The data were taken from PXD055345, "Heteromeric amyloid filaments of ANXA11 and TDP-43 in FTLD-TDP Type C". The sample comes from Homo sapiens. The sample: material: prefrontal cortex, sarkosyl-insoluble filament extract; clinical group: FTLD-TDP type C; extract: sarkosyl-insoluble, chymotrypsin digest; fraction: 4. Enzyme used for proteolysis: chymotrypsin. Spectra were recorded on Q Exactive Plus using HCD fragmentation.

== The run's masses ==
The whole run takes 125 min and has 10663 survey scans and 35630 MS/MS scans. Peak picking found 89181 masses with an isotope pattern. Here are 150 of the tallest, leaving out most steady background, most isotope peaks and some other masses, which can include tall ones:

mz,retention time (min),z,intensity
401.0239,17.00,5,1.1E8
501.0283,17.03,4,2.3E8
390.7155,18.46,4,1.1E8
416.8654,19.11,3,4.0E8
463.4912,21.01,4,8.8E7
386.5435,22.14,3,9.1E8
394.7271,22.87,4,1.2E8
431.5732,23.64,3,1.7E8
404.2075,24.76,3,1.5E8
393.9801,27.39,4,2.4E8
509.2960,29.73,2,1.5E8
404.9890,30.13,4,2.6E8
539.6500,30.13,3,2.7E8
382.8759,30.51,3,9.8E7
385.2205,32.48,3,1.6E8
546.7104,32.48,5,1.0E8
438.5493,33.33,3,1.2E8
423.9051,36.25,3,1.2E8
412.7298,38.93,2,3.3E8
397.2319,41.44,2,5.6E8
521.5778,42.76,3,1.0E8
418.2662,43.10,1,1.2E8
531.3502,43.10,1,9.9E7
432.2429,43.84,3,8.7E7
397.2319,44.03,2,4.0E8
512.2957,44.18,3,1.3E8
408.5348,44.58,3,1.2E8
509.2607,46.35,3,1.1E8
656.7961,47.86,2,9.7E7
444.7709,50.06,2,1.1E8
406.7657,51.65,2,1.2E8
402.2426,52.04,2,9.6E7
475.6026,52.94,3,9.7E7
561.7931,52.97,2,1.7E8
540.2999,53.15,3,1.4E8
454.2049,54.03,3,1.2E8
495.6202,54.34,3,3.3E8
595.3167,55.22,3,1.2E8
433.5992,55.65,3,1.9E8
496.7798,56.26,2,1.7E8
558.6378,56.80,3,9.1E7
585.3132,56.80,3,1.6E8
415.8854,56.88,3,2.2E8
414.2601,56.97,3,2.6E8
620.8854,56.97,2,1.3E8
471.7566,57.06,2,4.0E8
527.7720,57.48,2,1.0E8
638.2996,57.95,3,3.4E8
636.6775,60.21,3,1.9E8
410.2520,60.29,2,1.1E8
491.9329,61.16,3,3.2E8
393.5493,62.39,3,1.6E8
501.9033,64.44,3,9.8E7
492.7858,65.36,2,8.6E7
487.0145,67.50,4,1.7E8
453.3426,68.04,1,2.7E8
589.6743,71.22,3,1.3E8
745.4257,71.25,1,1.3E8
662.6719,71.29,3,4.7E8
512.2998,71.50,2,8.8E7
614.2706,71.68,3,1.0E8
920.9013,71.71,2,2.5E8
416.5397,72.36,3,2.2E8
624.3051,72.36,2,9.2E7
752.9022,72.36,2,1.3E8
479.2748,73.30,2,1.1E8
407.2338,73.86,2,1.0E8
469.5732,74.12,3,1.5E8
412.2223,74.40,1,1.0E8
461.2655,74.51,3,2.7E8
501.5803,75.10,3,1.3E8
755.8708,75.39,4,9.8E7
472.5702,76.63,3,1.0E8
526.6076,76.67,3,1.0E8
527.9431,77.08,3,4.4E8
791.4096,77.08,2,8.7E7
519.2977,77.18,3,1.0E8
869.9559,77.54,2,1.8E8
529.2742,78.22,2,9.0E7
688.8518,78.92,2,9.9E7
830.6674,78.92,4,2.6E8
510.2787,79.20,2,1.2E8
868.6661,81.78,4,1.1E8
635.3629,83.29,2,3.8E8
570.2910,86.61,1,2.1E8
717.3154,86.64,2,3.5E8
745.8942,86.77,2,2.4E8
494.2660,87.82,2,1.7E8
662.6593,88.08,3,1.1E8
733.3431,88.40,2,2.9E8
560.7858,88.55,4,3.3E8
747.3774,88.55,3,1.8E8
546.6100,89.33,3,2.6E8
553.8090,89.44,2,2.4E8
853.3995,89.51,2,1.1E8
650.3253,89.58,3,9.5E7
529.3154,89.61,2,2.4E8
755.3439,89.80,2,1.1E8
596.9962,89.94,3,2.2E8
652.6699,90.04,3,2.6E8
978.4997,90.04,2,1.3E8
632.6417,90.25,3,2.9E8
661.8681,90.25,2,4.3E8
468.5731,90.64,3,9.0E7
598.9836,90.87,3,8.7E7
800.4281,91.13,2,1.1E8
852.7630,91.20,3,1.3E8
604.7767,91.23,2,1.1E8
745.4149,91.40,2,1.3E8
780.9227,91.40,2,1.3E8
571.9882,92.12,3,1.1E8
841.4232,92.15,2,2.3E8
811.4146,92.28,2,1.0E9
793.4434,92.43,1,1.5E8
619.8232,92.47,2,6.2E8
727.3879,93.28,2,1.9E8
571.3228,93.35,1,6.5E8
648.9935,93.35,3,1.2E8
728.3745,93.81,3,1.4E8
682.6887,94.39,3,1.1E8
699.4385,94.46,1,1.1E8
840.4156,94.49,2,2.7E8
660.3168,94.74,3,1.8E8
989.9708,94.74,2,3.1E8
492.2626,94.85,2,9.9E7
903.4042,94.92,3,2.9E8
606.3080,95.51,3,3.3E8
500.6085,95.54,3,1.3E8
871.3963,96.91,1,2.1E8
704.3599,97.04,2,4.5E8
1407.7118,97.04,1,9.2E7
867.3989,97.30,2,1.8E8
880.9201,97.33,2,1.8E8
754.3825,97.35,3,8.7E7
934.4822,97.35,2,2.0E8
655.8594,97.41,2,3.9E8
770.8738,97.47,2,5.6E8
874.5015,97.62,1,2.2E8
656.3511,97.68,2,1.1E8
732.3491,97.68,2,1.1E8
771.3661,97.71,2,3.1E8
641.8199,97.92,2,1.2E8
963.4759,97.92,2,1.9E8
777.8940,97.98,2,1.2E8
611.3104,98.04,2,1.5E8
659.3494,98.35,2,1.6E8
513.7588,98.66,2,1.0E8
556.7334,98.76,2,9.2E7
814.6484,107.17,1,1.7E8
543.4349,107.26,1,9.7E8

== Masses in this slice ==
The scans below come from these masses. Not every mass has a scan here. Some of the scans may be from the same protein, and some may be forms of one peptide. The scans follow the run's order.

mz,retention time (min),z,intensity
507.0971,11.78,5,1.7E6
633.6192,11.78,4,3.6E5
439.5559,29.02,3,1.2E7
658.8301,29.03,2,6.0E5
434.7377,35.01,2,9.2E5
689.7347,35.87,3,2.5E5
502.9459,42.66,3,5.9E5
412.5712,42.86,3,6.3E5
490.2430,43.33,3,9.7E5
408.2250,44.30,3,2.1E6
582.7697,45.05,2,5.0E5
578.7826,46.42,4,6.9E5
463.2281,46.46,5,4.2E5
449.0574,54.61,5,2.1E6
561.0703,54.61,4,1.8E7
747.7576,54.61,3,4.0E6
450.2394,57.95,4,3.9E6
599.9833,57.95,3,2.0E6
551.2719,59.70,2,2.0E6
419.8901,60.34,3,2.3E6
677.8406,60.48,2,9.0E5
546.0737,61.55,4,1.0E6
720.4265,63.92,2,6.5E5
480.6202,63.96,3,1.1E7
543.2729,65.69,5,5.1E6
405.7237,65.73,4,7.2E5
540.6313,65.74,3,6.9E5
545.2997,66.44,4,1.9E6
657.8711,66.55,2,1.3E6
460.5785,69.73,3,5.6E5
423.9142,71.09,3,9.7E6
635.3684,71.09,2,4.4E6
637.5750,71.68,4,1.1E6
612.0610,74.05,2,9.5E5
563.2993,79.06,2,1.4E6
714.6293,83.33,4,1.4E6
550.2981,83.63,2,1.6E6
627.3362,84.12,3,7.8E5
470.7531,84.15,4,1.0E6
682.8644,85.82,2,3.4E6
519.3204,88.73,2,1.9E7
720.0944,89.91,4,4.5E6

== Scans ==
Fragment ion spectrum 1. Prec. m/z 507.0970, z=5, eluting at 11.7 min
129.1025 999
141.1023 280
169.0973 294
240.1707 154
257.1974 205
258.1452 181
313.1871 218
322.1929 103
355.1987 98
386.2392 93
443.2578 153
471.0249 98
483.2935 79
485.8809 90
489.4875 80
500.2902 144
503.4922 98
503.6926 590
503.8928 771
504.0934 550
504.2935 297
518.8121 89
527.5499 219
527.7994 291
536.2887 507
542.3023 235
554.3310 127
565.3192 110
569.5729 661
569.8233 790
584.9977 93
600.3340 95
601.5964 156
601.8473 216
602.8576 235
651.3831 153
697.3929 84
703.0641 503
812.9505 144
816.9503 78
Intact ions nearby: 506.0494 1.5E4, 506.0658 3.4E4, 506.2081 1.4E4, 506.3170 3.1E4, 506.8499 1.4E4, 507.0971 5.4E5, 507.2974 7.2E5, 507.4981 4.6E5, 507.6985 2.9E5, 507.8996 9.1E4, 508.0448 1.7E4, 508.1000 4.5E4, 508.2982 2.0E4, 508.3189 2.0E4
Suggested sequence: KKPAPEKKPAEKKPTTEEKKPAA (very strong)
Protein: Large ribosomal subunit protein uL4 (RPL4, P36578)
Fragment assignments:
* 129.1025 = b2++
* 141.1023 = PA-CO internal
* 169.0973 = PA internal
* 240.1707 = b2-NH3+
* 257.1974 = b2+
* 258.1452 = y3+
* 313.1871 = y6-H2O++
* 322.1929 = y6++
* 355.1987 = PEK internal
* 386.2392 = y4+
* 443.2578 = y12+++
* 483.2935 = PEKK internal
* 503.4922 = precursor-H2O^5
* 503.6926 = precursor-NH3^5
* 503.8928 = precursor-NH3^5 isotope
* 504.0934 = precursor-NH3^5 2nd isotope
* 504.2935 = precursor-NH3^5 3rd isotope
* 536.2887 = y10++
* 542.3023 = y15+++
* 554.3310 = PAEKK internal
* 584.9977 = y16+++
* 600.3340 = y11++
* 602.8576 = b11++
* 651.3831 = b6+
* 703.0641 = y19+++
* 812.9505 = y15++

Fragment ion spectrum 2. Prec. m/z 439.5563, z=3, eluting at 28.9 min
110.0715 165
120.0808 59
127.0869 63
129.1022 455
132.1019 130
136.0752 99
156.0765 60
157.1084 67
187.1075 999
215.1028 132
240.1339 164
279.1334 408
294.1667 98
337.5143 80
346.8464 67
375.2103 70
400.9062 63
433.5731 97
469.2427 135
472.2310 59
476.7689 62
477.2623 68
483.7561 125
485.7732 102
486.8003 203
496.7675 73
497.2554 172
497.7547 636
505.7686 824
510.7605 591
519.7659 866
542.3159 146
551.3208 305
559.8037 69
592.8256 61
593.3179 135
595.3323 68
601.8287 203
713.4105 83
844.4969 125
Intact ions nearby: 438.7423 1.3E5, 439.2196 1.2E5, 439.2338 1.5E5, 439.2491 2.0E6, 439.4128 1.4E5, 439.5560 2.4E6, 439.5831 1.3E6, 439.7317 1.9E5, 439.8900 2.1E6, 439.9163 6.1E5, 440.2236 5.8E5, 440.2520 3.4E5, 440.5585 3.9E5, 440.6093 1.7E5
Suggested sequence: RHLADRMGTPY (very strong)
Protein: Dynamin-1 (DNM1, Q05193)
Fragment assignments:
* 110.0715 = Imm-H
* 136.0752 = Imm-Y
* 279.1334 = y2+
* 294.1667 = b2+
* 375.2103 = b6++
* 469.2427 = b8++
* 510.7605 = b9-H2O++
* 519.7659 = b9++
* 593.3179 = b5+

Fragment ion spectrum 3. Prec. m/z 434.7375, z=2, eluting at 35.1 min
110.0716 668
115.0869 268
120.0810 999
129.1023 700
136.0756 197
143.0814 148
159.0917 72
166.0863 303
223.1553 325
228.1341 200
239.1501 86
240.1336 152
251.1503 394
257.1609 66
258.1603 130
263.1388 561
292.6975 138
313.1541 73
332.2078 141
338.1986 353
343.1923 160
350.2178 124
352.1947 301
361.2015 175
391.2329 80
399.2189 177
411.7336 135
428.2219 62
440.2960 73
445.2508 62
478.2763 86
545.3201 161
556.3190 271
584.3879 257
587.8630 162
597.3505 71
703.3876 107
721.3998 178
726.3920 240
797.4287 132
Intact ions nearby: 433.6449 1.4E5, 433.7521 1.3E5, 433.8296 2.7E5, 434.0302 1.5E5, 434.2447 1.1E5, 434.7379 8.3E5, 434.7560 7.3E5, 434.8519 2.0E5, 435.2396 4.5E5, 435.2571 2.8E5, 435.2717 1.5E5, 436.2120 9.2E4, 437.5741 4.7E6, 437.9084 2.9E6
Suggested sequence: AAERKFF (very strong)
Protein: Dynamin-1 (DNM1, Q05193) (or a close relative)
Fragment assignments:
* 115.0869 = a2+
* 120.0810 = Imm-F
* 143.0814 = b2+
* 166.0863 = y1+
* 313.1541 = y2+
* 343.1923 = b6-H2O++
* 352.1947 = b6++
* 399.2189 = y6++
* 428.2219 = b4+
* 556.3190 = b5+
* 597.3505 = y4+
* 703.3876 = b6+
* 726.3920 = y5+
* 797.4287 = y6+

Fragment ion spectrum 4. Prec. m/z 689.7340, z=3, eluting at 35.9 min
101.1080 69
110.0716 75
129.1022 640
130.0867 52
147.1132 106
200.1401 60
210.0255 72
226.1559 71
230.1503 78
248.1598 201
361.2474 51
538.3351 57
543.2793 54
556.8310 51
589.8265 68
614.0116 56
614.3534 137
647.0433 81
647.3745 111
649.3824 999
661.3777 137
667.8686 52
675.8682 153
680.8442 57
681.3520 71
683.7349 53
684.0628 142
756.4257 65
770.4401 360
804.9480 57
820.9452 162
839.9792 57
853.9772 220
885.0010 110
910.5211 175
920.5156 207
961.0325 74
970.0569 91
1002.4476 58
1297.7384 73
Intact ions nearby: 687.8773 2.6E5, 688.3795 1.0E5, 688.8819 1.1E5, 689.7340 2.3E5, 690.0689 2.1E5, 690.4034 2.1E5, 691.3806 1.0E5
Suggested sequence: KVAKEVDPQGQRTIGVITK (very strong)
Protein: Dynamin-1 (DNM1, Q05193)
Fragment assignments:
* 101.1080 = a1+
* 129.1022 = y1-H2O+
* 130.0867 = y1-NH3+
* 147.1132 = y1+
* 200.1401 = AK internal
* 230.1503 = y2-H2O+
* 248.1598 = y2+
* 361.2474 = y3+
* 538.3351 = b5-H2O+
* 614.0116 = y17+++
* 649.3824 = y12++
* 683.7349 = precursor-H2O+++
* 684.0628 = precursor-NH3+++
* 756.4257 = y14++
* 770.4401 = b7+
* 820.9452 = y15++
* 853.9772 = b16++
* 885.0010 = y16++
* 910.5211 = b17++
* 920.5156 = y17++
* 961.0325 = b18++
* 970.0569 = y18++
* 1297.7384 = y12+

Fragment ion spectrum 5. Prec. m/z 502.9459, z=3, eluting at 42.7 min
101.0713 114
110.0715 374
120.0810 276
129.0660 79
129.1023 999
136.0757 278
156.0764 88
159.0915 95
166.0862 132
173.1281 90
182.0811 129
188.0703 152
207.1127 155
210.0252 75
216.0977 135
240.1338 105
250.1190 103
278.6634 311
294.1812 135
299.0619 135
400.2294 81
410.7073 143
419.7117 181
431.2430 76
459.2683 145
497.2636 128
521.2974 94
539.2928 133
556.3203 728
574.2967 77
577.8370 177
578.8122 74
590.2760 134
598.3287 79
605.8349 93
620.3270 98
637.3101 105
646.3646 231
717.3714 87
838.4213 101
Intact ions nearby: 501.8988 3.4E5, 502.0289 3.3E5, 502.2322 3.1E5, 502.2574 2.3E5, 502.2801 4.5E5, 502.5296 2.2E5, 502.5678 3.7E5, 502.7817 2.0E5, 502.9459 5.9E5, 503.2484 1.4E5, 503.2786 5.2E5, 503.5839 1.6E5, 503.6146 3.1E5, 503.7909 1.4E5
Suggested sequence: TNHIRDTLPGLRN (strong)
Protein: Dynamin-1 (DNM1, Q05193)
Fragment assignments:
* 110.0715 = Imm-H
* 216.0977 = b2+
* 278.6634 = y5++
* 410.7073 = b7-H2O++
* 419.7117 = b7++
* 431.2430 = y11+++
* 459.2683 = y4+
* 497.2636 = precursor-NH3+++
* 521.2974 = y9++
* 539.2928 = y5-NH3+
* 556.3203 = y5+
* 577.8370 = y10++
* 646.3646 = y11++
* 838.4213 = b7+

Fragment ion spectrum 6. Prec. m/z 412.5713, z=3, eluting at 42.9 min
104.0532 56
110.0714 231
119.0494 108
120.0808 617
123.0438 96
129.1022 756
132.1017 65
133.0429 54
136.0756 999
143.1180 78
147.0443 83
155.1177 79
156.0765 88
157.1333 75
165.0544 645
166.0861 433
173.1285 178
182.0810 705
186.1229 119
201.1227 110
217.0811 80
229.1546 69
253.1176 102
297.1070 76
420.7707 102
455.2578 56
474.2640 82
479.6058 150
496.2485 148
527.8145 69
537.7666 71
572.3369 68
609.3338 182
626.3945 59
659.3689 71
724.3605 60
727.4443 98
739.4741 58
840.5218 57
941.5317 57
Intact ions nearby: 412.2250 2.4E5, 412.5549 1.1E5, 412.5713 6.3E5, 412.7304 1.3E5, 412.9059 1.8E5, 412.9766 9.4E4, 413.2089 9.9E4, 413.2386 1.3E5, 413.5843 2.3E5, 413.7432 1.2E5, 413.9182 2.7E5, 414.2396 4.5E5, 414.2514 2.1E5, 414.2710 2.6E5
Suggested sequence: IGKKVNVTVDY (strong)
Protein: Staphylococcal nuclease domain-containing protein 1 (SND1, Q7KZF4)
Fragment assignments:
* 136.0756 = Imm-Y
* 143.1180 = a2+
* 182.0810 = y1+
* 297.1070 = y2+
* 420.7707 = b8++
* 527.8145 = b10++
* 739.4741 = b7+
* 840.5218 = b8+

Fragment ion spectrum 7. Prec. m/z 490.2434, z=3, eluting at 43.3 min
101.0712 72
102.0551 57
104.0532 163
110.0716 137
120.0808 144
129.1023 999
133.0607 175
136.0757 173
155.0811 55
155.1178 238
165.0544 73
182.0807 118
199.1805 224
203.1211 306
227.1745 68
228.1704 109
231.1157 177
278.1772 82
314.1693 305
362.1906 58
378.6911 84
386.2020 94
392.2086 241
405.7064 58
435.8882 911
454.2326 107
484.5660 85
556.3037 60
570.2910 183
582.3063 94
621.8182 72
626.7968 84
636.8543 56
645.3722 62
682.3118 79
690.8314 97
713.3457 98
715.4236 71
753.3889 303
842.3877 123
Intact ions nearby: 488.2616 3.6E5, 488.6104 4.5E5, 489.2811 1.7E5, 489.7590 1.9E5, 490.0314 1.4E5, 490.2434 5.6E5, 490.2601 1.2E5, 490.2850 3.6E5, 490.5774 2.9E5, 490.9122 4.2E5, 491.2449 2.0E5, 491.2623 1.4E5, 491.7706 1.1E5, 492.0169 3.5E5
Suggested sequence: AQRRDEMLRMY (strong)
Protein: Dynamin-1 (DNM1, Q05193) (or a close relative)
Fragment assignments:
* 101.0712 = Imm-Q
* 102.0551 = Imm-E
* 104.0532 = Imm-M
* 136.0757 = Imm-Y
* 182.0807 = y1+
* 314.1693 = b5++
* 378.6911 = b6++
* 484.5660 = precursor-NH3+++
* 570.2910 = b9-NH3++
* 582.3063 = y4+
* 626.7968 = y9-NH3++
* 690.8314 = y10-NH3++
* 713.3457 = y5+
* 842.3877 = y6+

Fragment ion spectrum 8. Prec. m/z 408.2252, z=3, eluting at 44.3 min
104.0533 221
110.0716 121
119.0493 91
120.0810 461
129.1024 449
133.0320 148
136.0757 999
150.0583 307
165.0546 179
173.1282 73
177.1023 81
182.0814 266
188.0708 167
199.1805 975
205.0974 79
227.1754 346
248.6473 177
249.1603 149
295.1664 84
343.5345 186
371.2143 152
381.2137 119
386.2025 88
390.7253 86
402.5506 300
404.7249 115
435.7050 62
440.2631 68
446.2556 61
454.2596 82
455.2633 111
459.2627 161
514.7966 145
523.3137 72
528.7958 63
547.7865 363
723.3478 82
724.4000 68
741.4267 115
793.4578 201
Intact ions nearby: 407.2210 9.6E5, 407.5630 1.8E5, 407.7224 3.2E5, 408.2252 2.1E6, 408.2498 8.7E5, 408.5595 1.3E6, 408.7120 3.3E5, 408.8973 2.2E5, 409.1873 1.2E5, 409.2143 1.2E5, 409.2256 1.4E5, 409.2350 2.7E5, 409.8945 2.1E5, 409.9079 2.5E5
Suggested sequence: KLRDVEKGFM (moderate); alternatively KIRDVEKGFM (very weak)
Protein: Dynamin-1 (DNM1, Q05193) (or a close relative)
Fragment assignments (top candidate):
* 104.0533 = Imm-M
* 120.0810 = Imm-F
* 150.0583 = y1+
* 248.6473 = b4-NH3++
* 371.2143 = b6++
* 402.5506 = precursor-NH3+++
* 455.2633 = b8-NH3++
* 528.7958 = b9-NH3++
* 547.7865 = y9++
* 724.4000 = b6-NH3+
* 741.4267 = b6+

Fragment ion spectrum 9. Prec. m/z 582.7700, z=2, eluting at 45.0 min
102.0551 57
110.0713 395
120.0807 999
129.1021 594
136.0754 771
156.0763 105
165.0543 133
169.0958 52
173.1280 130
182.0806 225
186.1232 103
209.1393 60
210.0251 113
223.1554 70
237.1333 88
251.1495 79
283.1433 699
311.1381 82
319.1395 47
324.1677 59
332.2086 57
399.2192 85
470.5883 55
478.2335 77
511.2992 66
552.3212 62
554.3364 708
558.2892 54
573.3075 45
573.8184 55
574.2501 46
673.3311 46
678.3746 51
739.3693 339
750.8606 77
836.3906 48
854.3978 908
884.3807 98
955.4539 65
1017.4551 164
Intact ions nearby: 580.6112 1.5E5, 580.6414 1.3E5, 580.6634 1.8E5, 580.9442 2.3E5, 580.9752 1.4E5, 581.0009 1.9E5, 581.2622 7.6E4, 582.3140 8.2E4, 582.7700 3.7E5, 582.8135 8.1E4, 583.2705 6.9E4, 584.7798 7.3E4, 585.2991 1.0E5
Suggested sequence: FYDSTRNVY (strong)
Protein: Homer protein homolog 1 (HOMER1, Q86YM7)
Fragment assignments:
* 120.0807 = Imm-F
* 136.0754 = Imm-Y
* 182.0806 = y1+
* 283.1433 = a2+
* 311.1381 = b2+
* 574.2501 = precursor-NH3++
* 739.3693 = y6+
* 836.3906 = y7-H2O+
* 854.3978 = y7+
* 884.3807 = b7+
* 1017.4551 = y8+

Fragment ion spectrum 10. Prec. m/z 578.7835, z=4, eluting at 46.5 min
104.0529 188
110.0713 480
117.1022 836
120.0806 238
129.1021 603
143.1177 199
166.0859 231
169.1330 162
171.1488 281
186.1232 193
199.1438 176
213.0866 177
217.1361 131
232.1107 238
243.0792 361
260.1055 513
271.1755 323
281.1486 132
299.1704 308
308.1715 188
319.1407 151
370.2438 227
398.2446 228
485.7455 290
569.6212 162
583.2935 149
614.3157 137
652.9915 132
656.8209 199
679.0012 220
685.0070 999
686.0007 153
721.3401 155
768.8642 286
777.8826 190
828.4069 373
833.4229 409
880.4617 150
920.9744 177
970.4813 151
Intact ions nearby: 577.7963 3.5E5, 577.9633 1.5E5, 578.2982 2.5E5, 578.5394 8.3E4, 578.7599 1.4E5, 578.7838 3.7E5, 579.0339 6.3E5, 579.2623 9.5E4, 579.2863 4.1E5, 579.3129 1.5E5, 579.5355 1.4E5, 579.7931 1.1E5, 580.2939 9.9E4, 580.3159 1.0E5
Suggested sequence: VC(+57.02)PDGKTIEAEAAHGTVTRHY (very strong)
Protein: Isocitrate dehydrogenase [NADP], mitochondrial (IDH2, P48735)
Fragment assignments:
* 110.0713 = Imm-H
* 186.1232 = GK internal
* 213.0866 = PD internal
* 232.1107 = a2+
* 260.1055 = b2+
* 319.1407 = y2+
* 485.7455 = y8++
* 614.3157 = y17+++
* 656.8209 = y12++
* 685.0070 = y19+++
* 721.3401 = y13++
* 768.8642 = b15++
* 777.8826 = y14++
* 828.4069 = y15++
* 833.4229 = y7+
* 920.9744 = y17++
* 970.4813 = y8+

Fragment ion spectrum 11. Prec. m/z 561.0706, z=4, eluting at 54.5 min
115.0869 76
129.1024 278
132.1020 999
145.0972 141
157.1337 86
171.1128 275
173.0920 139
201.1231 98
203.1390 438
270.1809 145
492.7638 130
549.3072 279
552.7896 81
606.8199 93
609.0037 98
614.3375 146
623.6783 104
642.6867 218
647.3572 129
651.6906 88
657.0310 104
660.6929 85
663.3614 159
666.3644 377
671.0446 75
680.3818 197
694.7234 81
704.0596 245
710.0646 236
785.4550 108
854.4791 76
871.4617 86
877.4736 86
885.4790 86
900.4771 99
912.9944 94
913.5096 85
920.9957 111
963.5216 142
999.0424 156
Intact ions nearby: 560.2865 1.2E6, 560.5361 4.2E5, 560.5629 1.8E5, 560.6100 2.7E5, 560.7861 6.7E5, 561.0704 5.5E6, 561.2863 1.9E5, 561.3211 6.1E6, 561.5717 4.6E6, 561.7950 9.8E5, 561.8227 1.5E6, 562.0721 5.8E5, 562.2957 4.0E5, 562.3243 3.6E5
Suggested sequence: IGVVNRSQKDIDGKKDITAAL (strong)
Protein: Dynamin-1 (DNM1, Q05193)
Fragment assignments:
* 132.1020 = y1+
* 145.0972 = TA-CO internal
* 171.1128 = b2+
* 173.0920 = TA internal
* 203.1390 = y2+
* 270.1809 = b3+
* 549.3072 = b10++
* 663.3614 = b12++
* 680.3818 = b19+++
* 704.0596 = b20+++
* 710.0646 = y20+++
* 854.4791 = b8+
* 877.4736 = b16++

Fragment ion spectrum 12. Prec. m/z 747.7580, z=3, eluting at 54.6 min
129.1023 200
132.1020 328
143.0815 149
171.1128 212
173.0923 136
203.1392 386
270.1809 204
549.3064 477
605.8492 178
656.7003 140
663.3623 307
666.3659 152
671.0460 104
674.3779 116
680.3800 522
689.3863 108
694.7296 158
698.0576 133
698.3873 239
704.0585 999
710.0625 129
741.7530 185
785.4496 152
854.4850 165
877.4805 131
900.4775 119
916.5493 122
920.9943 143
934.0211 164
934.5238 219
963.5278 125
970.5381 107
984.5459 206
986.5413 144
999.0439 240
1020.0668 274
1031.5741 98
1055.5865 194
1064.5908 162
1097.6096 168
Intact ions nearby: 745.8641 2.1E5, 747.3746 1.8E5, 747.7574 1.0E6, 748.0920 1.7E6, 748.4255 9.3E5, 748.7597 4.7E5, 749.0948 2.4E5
Same neutral mass as scan 11, at another charge and at about the same time. Recurring here: that scan's b3+, b8+, b10++, b12++, b16++, y1+, y2+ and y20+++.
Suggested sequence: IGVVNRSQKDIDGKKDITAAL (very strong)
Protein: Dynamin-1 (DNM1, Q05193)
Fragment assignments:
* 132.1020 = y1+
* 143.0815 = AA internal
* 171.1128 = b2+
* 173.0923 = TA internal
* 203.1392 = y2+
* 270.1809 = b3+
* 549.3064 = b10++
* 605.8492 = b11++
* 663.3623 = b12++
* 710.0625 = y20+++
* 741.7530 = precursor-H2O+++
* 854.4850 = b8+
* 877.4805 = b16++
* 916.5493 = y9+
* 934.0211 = b17++
* 934.5238 = b17++ isotope
* 984.5459 = b18++
* 986.5413 = y18++
* 1020.0668 = b19++
* 1031.5741 = y10+
* 1055.5865 = b20++
* 1064.5908 = y20++
* 1097.6096 = b10+

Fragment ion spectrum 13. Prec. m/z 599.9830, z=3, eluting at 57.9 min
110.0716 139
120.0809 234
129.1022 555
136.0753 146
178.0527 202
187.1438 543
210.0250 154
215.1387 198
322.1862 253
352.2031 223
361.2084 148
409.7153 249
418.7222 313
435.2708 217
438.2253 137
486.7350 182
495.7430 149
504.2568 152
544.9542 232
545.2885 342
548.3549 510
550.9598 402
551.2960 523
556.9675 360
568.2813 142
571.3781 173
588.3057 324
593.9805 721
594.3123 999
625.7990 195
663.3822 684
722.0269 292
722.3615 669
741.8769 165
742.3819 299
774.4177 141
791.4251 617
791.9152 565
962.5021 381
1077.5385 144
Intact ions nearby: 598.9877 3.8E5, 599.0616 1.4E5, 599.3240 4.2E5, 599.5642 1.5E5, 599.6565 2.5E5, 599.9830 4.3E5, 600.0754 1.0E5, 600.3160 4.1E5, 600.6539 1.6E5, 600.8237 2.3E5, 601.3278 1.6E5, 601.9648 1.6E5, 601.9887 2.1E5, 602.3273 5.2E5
Suggested sequence: EHRGKLDGNQDLIRF (very strong)
Protein: Isocitrate dehydrogenase [NADP], mitochondrial (IDH2, P48735)
Fragment assignments:
* 110.0716 = Imm-H
* 120.0809 = Imm-F
* 322.1862 = y2+
* 352.2031 = b6-H2O++
* 361.2084 = b6++
* 409.7153 = b7-H2O++
* 418.7222 = b7++
* 435.2708 = y3+
* 438.2253 = b8-H2O++
* 495.7430 = b9-NH3++
* 504.2568 = b9++
* 548.3549 = y4+
* 556.9675 = y14+++
* 568.2813 = b10++
* 593.9805 = precursor-H2O+++
* 594.3123 = precursor-NH3+++
* 625.7990 = b11++
* 663.3822 = y5+
* 774.4177 = y6-NH3+
* 962.5021 = y8+
* 1077.5385 = y9+

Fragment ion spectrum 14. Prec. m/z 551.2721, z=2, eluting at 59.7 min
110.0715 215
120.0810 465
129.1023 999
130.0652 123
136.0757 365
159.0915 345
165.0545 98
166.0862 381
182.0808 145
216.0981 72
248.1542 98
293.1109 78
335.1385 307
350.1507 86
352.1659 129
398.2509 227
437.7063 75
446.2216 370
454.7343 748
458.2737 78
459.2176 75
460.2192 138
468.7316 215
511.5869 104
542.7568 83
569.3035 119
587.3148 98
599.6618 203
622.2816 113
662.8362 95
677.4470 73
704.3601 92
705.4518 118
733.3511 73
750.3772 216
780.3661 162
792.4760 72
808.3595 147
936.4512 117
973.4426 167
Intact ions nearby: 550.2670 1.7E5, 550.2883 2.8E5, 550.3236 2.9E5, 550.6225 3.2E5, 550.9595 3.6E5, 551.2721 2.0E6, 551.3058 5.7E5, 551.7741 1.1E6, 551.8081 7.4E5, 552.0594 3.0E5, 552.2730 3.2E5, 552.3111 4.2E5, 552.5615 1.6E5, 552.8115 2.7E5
Suggested sequence: KGGSKEYWF (very strong)
Protein: Dynamin-1 (DNM1, Q05193) (or a close relative)
Fragment assignments:
* 120.0810 = Imm-F
* 136.0757 = Imm-Y
* 159.0915 = Imm-W
* 166.0862 = y1+
* 352.1659 = y2+
* 458.2737 = b5+
* 460.2192 = b8-NH3++
* 468.7316 = b8++
* 542.7568 = precursor-NH3++
* 569.3035 = b6-H2O+
* 587.3148 = b6+
* 733.3511 = b7-NH3+
* 750.3772 = b7+
* 936.4512 = b8+
* 973.4426 = y8+

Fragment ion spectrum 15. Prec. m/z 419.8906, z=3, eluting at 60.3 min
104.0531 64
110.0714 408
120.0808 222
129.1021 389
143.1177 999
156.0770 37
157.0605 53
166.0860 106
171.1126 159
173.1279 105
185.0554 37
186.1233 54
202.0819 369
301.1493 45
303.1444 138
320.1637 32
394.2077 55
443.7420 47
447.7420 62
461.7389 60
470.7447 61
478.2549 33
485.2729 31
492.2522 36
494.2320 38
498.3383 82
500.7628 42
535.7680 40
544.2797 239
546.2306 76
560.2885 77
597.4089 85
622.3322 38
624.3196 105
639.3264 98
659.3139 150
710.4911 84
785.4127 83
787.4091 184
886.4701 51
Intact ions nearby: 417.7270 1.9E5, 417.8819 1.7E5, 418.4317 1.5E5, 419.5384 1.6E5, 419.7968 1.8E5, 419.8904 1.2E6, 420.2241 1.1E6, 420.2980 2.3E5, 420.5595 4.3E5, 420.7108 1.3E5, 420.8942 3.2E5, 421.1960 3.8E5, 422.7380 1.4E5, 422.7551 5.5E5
Suggested sequence: GLSNVKLNEHF (very strong)
Protein: Isocitrate dehydrogenase [NADP], mitochondrial (IDH2, P48735)
Fragment assignments:
* 110.0714 = Imm-H
* 120.0808 = Imm-F
* 143.1177 = a2+
* 166.0860 = y1+
* 171.1126 = b2+
* 202.0819 = SN internal
* 301.1493 = SNV internal
* 303.1444 = y2+
* 394.2077 = y6++
* 443.7420 = y7++
* 485.2729 = KLNE internal
* 492.2522 = y8-NH3++
* 494.2320 = LNEH internal
* 500.7628 = y8++
* 535.7680 = y9-NH3++
* 544.2797 = y9++
* 546.2306 = y4+
* 659.3139 = y5+
* 787.4091 = y6+
* 886.4701 = y7+

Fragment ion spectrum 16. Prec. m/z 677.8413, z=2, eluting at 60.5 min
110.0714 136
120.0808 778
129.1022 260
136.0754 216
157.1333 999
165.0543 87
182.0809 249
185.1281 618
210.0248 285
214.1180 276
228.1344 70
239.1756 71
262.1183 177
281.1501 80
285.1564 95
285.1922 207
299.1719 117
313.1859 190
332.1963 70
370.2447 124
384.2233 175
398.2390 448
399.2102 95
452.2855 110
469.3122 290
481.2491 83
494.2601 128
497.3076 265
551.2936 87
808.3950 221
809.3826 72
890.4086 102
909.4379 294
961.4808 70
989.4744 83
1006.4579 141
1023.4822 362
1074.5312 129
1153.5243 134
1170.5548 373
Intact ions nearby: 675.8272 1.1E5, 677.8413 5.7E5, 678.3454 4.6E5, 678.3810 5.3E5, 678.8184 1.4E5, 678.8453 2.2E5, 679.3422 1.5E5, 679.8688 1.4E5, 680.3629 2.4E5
Suggested sequence: ALFNTEQRNVY (strong); alternatively AIFNTEQRNVY (very weak)
Protein: Dynamin-1 (DNM1, Q05193) (or a close relative)
Fragment assignments (top candidate):
* 120.0808 = Imm-F
* 136.0754 = Imm-Y
* 157.1333 = a2+
* 182.0809 = y1+
* 185.1281 = b2+
* 214.1180 = NV internal
* 262.1183 = FN internal
* 281.1501 = y2+
* 332.1963 = b3+
* 399.2102 = QRN internal
* 551.2936 = y4+
* 808.3950 = y6+
* 909.4379 = y7+
* 1006.4579 = y8-NH3+
* 1023.4822 = y8+
* 1074.5312 = b9+
* 1153.5243 = y9-NH3+
* 1170.5548 = y9+

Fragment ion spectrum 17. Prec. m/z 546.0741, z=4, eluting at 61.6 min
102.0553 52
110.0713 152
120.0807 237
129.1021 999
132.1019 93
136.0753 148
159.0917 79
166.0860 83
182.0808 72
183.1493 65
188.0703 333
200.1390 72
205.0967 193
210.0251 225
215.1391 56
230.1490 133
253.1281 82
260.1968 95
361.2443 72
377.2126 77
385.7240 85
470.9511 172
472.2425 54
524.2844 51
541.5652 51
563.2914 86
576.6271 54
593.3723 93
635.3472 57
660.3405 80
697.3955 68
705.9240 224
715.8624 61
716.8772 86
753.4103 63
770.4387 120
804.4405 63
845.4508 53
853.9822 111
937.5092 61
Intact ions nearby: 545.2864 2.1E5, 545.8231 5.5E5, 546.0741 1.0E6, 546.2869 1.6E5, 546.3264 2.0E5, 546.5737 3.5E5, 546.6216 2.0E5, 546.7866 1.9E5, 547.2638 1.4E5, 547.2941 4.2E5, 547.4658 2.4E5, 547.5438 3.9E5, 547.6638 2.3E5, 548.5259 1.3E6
Suggested sequence: KVAKEVDPQGQRTIGVITKL at M+1 (strong)
Protein: Dynamin-1 (DNM1, Q05193)
Fragment assignments:
* 102.0553 = Imm-E
* 132.1019 = y1+
* 260.1968 = y2+
* 361.2443 = y3+
* 377.2126 = b7-NH3++
* 385.7240 = b7++
* 470.9511 = y13+++
* 472.2425 = KEVD internal
* 541.5652 = precursor-NH3++++
* 593.3723 = y11++
* 705.9240 = y13++
* 753.4103 = b7-NH3+
* 770.4387 = b7+
* 804.4405 = b15++
* 853.9822 = b16++

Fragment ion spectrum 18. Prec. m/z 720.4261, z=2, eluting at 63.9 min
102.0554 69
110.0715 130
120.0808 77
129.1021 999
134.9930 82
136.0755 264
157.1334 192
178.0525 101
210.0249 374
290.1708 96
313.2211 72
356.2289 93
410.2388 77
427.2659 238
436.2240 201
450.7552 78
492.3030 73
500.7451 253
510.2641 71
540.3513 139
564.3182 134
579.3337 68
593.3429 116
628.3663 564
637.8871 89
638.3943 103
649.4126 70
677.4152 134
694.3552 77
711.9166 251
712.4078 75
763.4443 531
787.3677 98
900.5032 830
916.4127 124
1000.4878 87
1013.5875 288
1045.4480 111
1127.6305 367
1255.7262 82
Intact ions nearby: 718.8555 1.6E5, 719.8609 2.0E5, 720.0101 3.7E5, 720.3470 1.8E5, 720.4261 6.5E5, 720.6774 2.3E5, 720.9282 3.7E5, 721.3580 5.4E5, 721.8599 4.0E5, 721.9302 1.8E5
Suggested sequence: AIKNIHGIRTGLF (very strong)
Protein: Dynamin-1 (DNM1, Q05193) (or a close relative)
Fragment assignments:
* 110.0715 = Imm-H
* 120.0808 = Imm-F
* 157.1334 = a2+
* 313.2211 = b3+
* 356.2289 = IKN internal
* 410.2388 = b4-NH3+
* 427.2659 = b4+
* 450.7552 = y8++
* 540.3513 = b5+
* 564.3182 = y10++
* 593.3429 = y5+
* 628.3663 = y11++
* 637.8871 = b12++
* 638.3943 = b12++ isotope
* 649.4126 = a6+
* 677.4152 = b6+
* 711.9166 = precursor-NH3++
* 763.4443 = y7+
* 900.5032 = y8+
* 1013.5875 = y9+
* 1127.6305 = y10+
* 1255.7262 = y11+

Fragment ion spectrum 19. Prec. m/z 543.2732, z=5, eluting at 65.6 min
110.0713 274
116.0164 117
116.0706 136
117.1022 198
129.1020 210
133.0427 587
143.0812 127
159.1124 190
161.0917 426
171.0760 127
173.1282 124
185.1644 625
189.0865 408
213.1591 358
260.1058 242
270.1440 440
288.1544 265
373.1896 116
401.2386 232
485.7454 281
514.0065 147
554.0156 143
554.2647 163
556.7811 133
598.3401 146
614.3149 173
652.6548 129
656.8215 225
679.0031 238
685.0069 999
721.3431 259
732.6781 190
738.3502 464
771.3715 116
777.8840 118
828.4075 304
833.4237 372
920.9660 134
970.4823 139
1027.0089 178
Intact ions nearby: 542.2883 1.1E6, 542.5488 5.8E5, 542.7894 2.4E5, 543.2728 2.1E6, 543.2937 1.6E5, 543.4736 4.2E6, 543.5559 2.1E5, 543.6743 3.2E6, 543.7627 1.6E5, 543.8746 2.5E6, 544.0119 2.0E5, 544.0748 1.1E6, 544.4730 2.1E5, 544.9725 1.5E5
Against scan 10, this peptide measures about 400.22 Da heavier. Shared peaks include that scan's y8++, y12++, y13++, y14++, y15++, y17++, y17+++ and y19+++.
Suggested sequence: TSVLVC(+57.02)PDGKTIEAEAAHGTVTRHY (very strong)
Protein: Isocitrate dehydrogenase [NADP], mitochondrial (IDH2, P48735)
Fragment assignments:
* 110.0713 = Imm-H
* 133.0427 = Imm-C(cam)
* 143.0812 = AA internal
* 161.0917 = a2+
* 171.0760 = b2-H2O+
* 185.1644 = VL-CO internal
* 189.0865 = b2+
* 213.1591 = VL internal
* 260.1058 = VC(+57.02) internal
* 270.1440 = b3-H2O+
* 288.1544 = b3+
* 373.1896 = LVC(+57.02) internal
* 401.2386 = b4+
* 485.7454 = y8++
* 556.7811 = y10++
* 614.3149 = y17+++
* 652.6548 = y18+++
* 656.8215 = y12++
* 685.0069 = y19+++
* 721.3431 = y13++
* 738.3502 = y20+++
* 771.3715 = y21+++
* 777.8840 = y14++
* 828.4075 = y15++
* 833.4237 = y7+
* 920.9660 = y17++
* 970.4823 = y8+
* 1027.0089 = y19++

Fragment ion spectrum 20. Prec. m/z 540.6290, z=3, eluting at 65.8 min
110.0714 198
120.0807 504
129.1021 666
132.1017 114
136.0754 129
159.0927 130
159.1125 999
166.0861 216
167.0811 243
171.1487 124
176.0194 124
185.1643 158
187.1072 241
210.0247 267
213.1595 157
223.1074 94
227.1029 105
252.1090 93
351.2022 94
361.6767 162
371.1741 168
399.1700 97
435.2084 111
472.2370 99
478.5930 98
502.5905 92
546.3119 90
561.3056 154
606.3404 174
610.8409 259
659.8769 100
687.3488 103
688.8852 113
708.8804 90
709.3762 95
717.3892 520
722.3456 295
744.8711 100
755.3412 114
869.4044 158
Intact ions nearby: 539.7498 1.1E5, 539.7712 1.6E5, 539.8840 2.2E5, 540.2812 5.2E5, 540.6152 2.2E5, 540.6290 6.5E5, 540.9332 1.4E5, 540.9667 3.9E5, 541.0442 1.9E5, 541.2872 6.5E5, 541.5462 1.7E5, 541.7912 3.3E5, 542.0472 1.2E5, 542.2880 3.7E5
Suggested sequence: SVDNLKLRDVEKGF (strong)
Protein: Dynamin-1 (DNM1, Q05193)
Fragment assignments:
* 120.0807 = Imm-F
* 159.1125 = a2+
* 166.0861 = y1+
* 187.1072 = b2+
* 223.1074 = y2+
* 351.2022 = y3+
* 472.2370 = DVEK internal
* 478.5930 = y12+++
* 546.3119 = y9++
* 561.3056 = y5-H2O+
* 659.8769 = y11++
* 708.8804 = y12-NH3++
* 709.3762 = y12-NH3++ isotope
* 717.3892 = y12++

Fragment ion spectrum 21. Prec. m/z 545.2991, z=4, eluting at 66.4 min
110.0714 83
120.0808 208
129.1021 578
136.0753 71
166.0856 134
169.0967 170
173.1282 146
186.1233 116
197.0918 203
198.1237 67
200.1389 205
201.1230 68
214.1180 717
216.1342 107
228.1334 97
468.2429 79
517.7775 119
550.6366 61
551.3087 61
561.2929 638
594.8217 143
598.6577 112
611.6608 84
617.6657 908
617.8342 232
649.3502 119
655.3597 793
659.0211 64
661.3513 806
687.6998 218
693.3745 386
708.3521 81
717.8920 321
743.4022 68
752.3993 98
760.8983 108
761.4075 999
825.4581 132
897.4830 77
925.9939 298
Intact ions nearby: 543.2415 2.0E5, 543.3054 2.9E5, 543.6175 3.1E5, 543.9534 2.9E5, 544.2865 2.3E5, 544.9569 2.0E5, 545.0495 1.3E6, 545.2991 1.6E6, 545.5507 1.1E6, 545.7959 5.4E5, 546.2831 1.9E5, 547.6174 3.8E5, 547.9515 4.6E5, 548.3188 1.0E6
Suggested sequence: unidentified

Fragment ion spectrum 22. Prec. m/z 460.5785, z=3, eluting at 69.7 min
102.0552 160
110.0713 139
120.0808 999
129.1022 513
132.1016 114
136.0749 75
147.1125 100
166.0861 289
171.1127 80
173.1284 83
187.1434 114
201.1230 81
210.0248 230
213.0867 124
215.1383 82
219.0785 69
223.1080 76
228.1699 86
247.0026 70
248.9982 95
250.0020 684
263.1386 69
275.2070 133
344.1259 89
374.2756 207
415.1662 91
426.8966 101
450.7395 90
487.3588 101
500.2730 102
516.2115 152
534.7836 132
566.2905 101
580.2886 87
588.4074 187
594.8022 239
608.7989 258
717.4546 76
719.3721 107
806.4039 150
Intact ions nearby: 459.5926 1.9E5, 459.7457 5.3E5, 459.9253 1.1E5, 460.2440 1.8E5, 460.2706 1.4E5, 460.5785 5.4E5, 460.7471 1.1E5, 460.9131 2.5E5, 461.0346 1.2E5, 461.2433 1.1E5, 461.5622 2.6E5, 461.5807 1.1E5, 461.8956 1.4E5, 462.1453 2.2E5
Suggested sequence: TPDMAFETIVKK (very strong)
Protein: Dynamin-1 (DNM1, Q05193)
Fragment assignments:
* 102.0552 = Imm-E
* 120.0808 = Imm-F
* 129.1022 = y1-H2O+
* 147.1125 = y1+
* 171.1127 = a2+
* 275.2070 = y2+
* 344.1259 = PDM internal
* 374.2756 = y3+
* 415.1662 = PDMA internal
* 426.8966 = y11+++
* 487.3588 = y4+
* 516.2115 = b5+
* 588.4074 = y5+
* 608.7989 = b11-NH3++
* 717.4546 = y6+

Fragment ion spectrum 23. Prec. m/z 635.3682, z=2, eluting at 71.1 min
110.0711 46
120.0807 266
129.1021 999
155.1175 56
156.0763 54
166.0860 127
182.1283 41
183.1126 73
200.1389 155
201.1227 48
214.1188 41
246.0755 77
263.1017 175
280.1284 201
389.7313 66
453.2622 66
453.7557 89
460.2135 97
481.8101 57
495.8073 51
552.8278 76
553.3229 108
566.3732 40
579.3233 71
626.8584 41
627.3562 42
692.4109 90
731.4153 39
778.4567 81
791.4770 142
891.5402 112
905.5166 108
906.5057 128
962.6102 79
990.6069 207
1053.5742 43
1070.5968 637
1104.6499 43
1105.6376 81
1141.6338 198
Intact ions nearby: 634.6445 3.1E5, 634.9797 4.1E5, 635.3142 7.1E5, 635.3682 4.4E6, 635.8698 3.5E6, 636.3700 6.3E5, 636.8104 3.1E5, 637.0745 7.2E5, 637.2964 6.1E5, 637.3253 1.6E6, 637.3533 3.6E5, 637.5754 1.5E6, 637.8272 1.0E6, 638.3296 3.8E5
Suggested sequence: KAPIRPDIVNF (very strong)
Protein: Large ribosomal subunit protein uL4 (RPL4, P36578)
Fragment assignments:
* 120.0807 = Imm-F
* 166.0860 = y1+
* 182.1283 = b2-H2O+
* 183.1126 = b2-NH3+
* 200.1389 = b2+
* 214.1188 = VN internal
* 263.1017 = y2-NH3+
* 280.1284 = y2+
* 389.7313 = b7++
* 495.8073 = b9++
* 552.8278 = b10++
* 566.3732 = b5+
* 579.3233 = PIRPD internal
* 626.8584 = precursor-NH3++
* 627.3562 = precursor-NH3++ isotope
* 692.4109 = PIRPDI internal
* 778.4567 = b7+
* 891.5402 = b8+
* 962.6102 = a9+
* 990.6069 = b9+
* 1053.5742 = y9-NH3+
* 1070.5968 = y9+
* 1104.6499 = b10+
* 1141.6338 = y10+

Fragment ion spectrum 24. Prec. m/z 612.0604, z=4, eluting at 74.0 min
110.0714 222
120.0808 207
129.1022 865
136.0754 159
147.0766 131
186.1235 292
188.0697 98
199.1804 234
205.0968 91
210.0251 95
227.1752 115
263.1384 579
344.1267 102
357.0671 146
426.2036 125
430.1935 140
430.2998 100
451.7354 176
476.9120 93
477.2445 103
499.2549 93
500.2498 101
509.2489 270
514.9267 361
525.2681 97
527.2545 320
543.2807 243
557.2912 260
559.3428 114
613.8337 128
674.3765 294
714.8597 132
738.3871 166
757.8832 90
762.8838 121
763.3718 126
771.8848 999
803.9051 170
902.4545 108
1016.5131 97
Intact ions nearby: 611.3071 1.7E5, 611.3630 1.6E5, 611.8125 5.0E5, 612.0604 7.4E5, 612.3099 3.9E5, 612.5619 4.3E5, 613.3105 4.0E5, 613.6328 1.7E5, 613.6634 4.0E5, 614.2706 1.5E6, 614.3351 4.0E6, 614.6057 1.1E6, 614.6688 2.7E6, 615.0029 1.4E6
Suggested sequence: SSKSHPGPVVHISDNPMDEGKLL at M+1 (strong)
Protein: Syntaxin-binding protein 5 (STXBP5, Q5T5C0)
Fragment assignments:
* 110.0714 = Imm-H
* 147.0766 = a2+
* 186.1235 = GK internal
* 227.1752 = y2-H2O+
* 344.1267 = PMD internal
* 430.1935 = ISDN internal
* 430.2998 = y4+
* 451.7354 = y8++
* 476.9120 = b14+++
* 477.2445 = b14+++ isotope
* 500.2498 = y9-NH3++
* 509.2489 = b5-H2O+
* 514.9267 = b15+++
* 527.2545 = b5+
* 557.2912 = b11++
* 559.3428 = y5+
* 613.8337 = b12++
* 674.3765 = y6+
* 714.8597 = b14++
* 762.8838 = b15-H2O++
* 763.3718 = b15-NH3++
* 771.8848 = b15++
* 902.4545 = y8+
* 1016.5131 = y9+

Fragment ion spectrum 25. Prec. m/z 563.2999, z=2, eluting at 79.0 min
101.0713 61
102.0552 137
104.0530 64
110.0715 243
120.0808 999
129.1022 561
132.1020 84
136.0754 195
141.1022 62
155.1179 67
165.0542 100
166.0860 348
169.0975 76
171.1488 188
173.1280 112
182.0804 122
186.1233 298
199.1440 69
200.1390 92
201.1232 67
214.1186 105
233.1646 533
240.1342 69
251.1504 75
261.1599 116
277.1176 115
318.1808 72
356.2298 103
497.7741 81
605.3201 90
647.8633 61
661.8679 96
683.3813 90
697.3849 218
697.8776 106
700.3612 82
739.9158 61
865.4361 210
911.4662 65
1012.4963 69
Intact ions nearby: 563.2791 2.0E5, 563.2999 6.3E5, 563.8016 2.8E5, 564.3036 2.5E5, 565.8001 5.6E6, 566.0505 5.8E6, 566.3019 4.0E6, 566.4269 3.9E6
Suggested sequence: INNTKEFIF (weak)
Protein: Dynamin-1 (DNM1, Q05193), if the peptide is right
Fragment assignments:
* 102.0552 = Imm-E
* 120.0808 = Imm-F
* 166.0860 = y1+
* 200.1390 = a2+
* 261.1599 = y2-H2O+
* 683.3813 = y5+
* 700.3612 = b6+
* 1012.4963 = y8+

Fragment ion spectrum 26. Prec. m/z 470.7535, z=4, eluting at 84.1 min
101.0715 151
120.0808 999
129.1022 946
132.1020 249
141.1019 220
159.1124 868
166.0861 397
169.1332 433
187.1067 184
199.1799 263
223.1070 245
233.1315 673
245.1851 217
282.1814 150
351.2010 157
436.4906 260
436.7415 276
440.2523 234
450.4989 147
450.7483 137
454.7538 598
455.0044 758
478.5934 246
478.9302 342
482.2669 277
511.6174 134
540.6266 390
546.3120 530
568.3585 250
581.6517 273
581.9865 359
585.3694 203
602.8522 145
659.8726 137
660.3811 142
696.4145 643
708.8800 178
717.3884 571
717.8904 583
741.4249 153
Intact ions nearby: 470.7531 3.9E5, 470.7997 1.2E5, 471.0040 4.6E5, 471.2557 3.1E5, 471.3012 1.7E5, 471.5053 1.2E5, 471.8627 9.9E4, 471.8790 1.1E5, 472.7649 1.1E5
Relative to scan 20, this peptide measures about 260.12 Da heavier. The peaks in common include scan 20's y1+, y2+, y3+, y9++, y11++, y12++ and y12+++.
Suggested sequence: M(+15.99)LSVDNLKLRDVEKGF (very strong)
Protein: Dynamin-1 (DNM1, Q05193)
Fragment assignments:
* 120.0808 = Imm-F
* 166.0861 = y1+
* 223.1070 = y2+
* 233.1315 = a2+
* 351.2010 = y3+
* 440.2523 = y11+++
* 454.7538 = precursor-CH4SO++++
* 455.0044 = precursor-CH4SO++++ isotope
* 478.5934 = y12+++
* 478.9302 = y12+++ isotope
* 482.2669 = y8++
* 511.6174 = y13+++
* 540.6266 = y14+++
* 546.3120 = y9++
* 602.8522 = y10++
* 659.8726 = y11++
* 708.8800 = y12-NH3++
* 717.3884 = y12++
* 717.8904 = y12++ isotope

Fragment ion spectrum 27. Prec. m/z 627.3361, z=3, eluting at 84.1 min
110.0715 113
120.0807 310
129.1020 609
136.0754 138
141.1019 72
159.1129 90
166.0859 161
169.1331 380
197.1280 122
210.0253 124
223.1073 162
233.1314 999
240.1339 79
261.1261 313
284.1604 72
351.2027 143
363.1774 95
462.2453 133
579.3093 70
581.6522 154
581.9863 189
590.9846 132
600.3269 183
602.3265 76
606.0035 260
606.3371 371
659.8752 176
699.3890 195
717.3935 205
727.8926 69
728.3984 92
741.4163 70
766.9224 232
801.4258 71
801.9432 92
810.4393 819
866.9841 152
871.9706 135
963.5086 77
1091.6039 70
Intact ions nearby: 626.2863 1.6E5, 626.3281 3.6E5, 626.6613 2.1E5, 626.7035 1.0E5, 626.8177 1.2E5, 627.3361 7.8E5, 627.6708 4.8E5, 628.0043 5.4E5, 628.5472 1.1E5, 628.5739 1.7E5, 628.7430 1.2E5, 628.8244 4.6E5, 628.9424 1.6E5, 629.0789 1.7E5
The same neutral mass as scan 26, at another charge and at about the same time. The peaks in common include that scan's y1+, y2+, y3+, y11++ and y12++.
Suggested sequence: M(+15.99)LSVDNLKLRDVEKGF (very strong)
Protein: Dynamin-1 (DNM1, Q05193)
Fragment assignments:
* 120.0807 = Imm-F
* 166.0859 = y1+
* 197.1280 = b2-CH4SO+
* 223.1073 = y2+
* 233.1314 = a2+
* 261.1261 = b2+
* 284.1604 = b3-CH4SO+
* 351.2027 = y3+
* 579.3093 = y5+
* 606.0035 = precursor-CH4SO+++
* 606.3371 = precursor-CH4SO+++ isotope
* 659.8752 = y11++
* 717.3935 = y12++
* 766.9224 = y13++
* 801.4258 = y14-H2O++
* 810.4393 = y14++
* 866.9841 = y15++

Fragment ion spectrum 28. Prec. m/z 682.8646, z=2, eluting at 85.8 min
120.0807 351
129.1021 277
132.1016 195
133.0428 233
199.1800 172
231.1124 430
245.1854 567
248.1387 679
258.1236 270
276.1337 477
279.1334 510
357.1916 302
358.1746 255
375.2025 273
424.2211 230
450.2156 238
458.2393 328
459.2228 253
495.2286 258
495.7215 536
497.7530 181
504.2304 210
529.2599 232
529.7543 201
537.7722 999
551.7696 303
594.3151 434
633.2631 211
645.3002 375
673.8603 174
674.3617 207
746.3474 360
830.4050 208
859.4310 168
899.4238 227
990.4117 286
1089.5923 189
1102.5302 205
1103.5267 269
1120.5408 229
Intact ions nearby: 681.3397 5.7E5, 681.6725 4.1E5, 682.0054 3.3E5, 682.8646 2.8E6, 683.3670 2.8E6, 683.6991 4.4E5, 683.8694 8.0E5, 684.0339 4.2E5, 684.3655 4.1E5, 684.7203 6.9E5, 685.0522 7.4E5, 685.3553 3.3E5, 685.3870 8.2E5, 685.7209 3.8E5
Suggested sequence: QFVTKENC(+57.02)LIL (very strong)
Protein: Dynamin-1 (DNM1, Q05193)
Fragment assignments:
* 120.0807 = Imm-F
* 132.1016 = y1+
* 133.0428 = Imm-C(cam)
* 245.1854 = y2+
* 248.1387 = a2+
* 258.1236 = b2-H2O+
* 276.1337 = b2+
* 357.1916 = b3-H2O+
* 358.1746 = b3-NH3+
* 375.2025 = b3+
* 424.2211 = b7++
* 458.2393 = b4-H2O+
* 459.2228 = b4-NH3+
* 495.2286 = b8-H2O++
* 495.7215 = b8-NH3++
* 504.2304 = b8++
* 551.7696 = b9-H2O++
* 673.8603 = precursor-H2O++
* 674.3617 = precursor-H2O++ isotope
* 830.4050 = b7-NH3+
* 1089.5923 = y9+
* 1102.5302 = b9-H2O+
* 1103.5267 = b9-NH3+
* 1120.5408 = b9+

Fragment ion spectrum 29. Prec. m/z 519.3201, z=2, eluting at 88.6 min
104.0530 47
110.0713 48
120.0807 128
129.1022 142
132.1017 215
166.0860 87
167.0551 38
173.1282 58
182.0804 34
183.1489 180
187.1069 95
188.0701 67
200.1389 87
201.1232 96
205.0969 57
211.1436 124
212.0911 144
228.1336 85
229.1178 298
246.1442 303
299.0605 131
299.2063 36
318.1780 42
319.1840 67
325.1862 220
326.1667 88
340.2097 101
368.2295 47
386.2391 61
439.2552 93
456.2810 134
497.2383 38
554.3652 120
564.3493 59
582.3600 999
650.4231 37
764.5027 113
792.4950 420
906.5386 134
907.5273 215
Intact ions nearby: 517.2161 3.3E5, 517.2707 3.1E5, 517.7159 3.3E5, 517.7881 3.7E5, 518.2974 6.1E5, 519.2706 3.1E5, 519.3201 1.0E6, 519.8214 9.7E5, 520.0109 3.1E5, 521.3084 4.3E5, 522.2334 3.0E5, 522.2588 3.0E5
Suggested sequence: KGISPVPINL (very strong)
Protein: Dynamin-1 (DNM1, Q05193) (or a close relative)
Fragment assignments:
* 132.1017 = y1+
* 173.1282 = IS-CO internal
* 183.1489 = PI-CO internal
* 201.1232 = IS internal
* 211.1436 = PI internal
* 228.1336 = y2-H2O+
* 229.1178 = y2-NH3+
* 246.1442 = y2+
* 299.2063 = b3+
* 325.1862 = PIN internal
* 340.2097 = b7++
* 368.2295 = b4-H2O+
* 386.2391 = b4+
* 439.2552 = y4-NH3+
* 456.2810 = y4+
* 554.3652 = a6+
* 564.3493 = b6-H2O+
* 582.3600 = b6+
* 764.5027 = a8+
* 792.4950 = b8+
* 906.5386 = b9+

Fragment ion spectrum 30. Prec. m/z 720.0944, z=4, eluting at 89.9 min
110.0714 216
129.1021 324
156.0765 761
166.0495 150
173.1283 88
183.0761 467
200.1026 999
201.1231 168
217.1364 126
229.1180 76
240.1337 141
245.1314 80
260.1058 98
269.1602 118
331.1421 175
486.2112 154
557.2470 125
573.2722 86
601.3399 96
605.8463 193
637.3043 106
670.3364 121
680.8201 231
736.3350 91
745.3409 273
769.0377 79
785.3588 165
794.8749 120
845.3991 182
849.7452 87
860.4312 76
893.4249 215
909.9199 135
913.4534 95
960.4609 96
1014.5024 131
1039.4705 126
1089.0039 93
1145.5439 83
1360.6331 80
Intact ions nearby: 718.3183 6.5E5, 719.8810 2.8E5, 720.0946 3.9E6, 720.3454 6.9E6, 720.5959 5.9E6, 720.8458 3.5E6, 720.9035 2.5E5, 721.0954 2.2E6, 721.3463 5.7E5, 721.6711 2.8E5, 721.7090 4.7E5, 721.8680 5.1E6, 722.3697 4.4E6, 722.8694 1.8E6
Suggested sequence: AQMLEKVC(+57.02)VETVESGAMTKDLAGC(+57.02)IH (very strong)
Protein: Isocitrate dehydrogenase [NADP], mitochondrial (IDH2, P48735)
Fragment assignments:
* 110.0714 = Imm-H
* 156.0765 = y1+
* 173.1283 = TV-CO internal
* 183.0761 = b2-NH3+
* 200.1026 = b2+
* 201.1231 = TV internal
* 217.1364 = ML-CO internal
* 229.1180 = VE internal
* 245.1314 = ML internal
* 260.1058 = QM internal
* 269.1602 = y2+
* 331.1421 = b3+
* 486.2112 = y4+
* 557.2470 = y5+
* 573.2722 = b5+
* 637.3043 = y12++
* 670.3364 = y6+
* 680.8201 = y13++
* 736.3350 = y14-H2O++
* 745.3409 = y14++
* 769.0377 = y21+++
* 785.3588 = y7+
* 794.8749 = y15++
* 845.3991 = y16++
* 849.7452 = y23+++
* 893.4249 = y24+++
* 909.9199 = y17++
* 913.4534 = y8+
* 960.4609 = b8+
* 1014.5024 = y9+
* 1039.4705 = y19++
* 1089.0039 = y20++
* 1145.5439 = y10+
* 1360.6331 = y13+

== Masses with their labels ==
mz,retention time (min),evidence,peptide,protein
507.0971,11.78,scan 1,KKPAPEKKPAEKKPTTEEKKPAA,RPL4
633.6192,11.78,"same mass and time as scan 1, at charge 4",KKPAPEKKPAEKKPTTEEKKPAA,RPL4
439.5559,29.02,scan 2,RHLADRMGTPY,DNM1
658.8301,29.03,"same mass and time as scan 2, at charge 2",RHLADRMGTPY,DNM1
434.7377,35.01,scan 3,AAERKFF,DNM1 (or a close relative)
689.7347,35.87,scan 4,KVAKEVDPQGQRTIGVITK,DNM1
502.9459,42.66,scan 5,TNHIRDTLPGLRN,DNM1
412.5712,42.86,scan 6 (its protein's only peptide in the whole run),IGKKVNVTVDY,SND1 (rests on one peptide)
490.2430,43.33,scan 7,AQRRDEMLRMY,DNM1 (or a close relative)
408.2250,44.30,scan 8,KLRDVEKGFM (I or L uncertain),DNM1 (or a close relative)
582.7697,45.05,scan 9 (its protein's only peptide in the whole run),FYDSTRNVY,HOMER1 (rests on one peptide)
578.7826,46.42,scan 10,VC(+57.02)PDGKTIEAEAAHGTVTRHY,IDH2
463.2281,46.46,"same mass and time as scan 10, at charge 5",VC(+57.02)PDGKTIEAEAAHGTVTRHY,IDH2
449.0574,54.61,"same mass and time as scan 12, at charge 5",IGVVNRSQKDIDGKKDITAAL,DNM1
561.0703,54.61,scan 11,IGVVNRSQKDIDGKKDITAAL,DNM1
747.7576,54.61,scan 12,IGVVNRSQKDIDGKKDITAAL,DNM1
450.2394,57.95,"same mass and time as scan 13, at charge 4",EHRGKLDGNQDLIRF,IDH2
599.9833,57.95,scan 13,EHRGKLDGNQDLIRF,IDH2
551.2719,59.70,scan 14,KGGSKEYWF,DNM1 (or a close relative)
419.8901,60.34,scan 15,GLSNVKLNEHF,IDH2
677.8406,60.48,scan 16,ALFNTEQRNVY,DNM1 (or a close relative)
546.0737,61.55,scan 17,KVAKEVDPQGQRTIGVITKL at M+1,DNM1
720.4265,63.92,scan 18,AIKNIHGIRTGLF,DNM1 (or a close relative)
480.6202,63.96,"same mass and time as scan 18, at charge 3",AIKNIHGIRTGLF,DNM1 (or a close relative)
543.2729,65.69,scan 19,TSVLVC(+57.02)PDGKTIEAEAAHGTVTRHY,IDH2
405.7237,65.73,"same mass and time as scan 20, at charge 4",SVDNLKLRDVEKGF,DNM1
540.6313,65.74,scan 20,SVDNLKLRDVEKGF,DNM1
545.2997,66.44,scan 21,unknown,-
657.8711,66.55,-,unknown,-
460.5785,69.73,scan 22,TPDMAFETIVKK,DNM1
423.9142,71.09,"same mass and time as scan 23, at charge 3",KAPIRPDIVNF,RPL4
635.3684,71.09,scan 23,KAPIRPDIVNF,RPL4
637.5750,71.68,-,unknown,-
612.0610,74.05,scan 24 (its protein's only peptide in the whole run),SSKSHPGPVVHISDNPMDEGKLL at M+1,STXBP5 (rests on one peptide)
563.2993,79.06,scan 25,INNTKEFIF (uncertain),"DNM1, if the peptide is right"
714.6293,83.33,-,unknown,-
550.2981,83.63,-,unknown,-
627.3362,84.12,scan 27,M(+15.99)LSVDNLKLRDVEKGF,DNM1
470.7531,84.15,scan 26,M(+15.99)LSVDNLKLRDVEKGF,DNM1
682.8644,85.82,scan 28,QFVTKENC(+57.02)LIL,DNM1
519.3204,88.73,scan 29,KGISPVPINL,DNM1 (or a close relative)
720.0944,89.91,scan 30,AQMLEKVC(+57.02)VETVESGAMTKDLAGC(+57.02)IH,IDH2

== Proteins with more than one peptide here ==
- Scans 1 and 23: 2 peptides of Large ribosomal subunit protein uL4 (RPL4, P36578). These scans cover residues 29-39 and 405-427 of its 427 residues.
- Scans 2, 3, 4, 5, 7, 8, 11, 12, 14, 16, 17, 18, 20, 22, 26, 27, 28 and 29: 16 peptides of Dynamin-1 (DNM1, Q05193). These scans cover residues 113-122, 162-172, 188-207, 232-259, 266-276, 286-298, 391-415, 535-543, 564-580, 587-597 and 722-732 of its 864 residues. 7 of the peptides could also come from a close relative. Scan 25 may belong here too.
- Scans 10, 13, 15, 19 and 30: 5 peptides of Isocitrate dehydrogenase [NADP], mitochondrial (IDH2, P48735). These scans cover residues 331-355 and 380-431 of its 452 residues.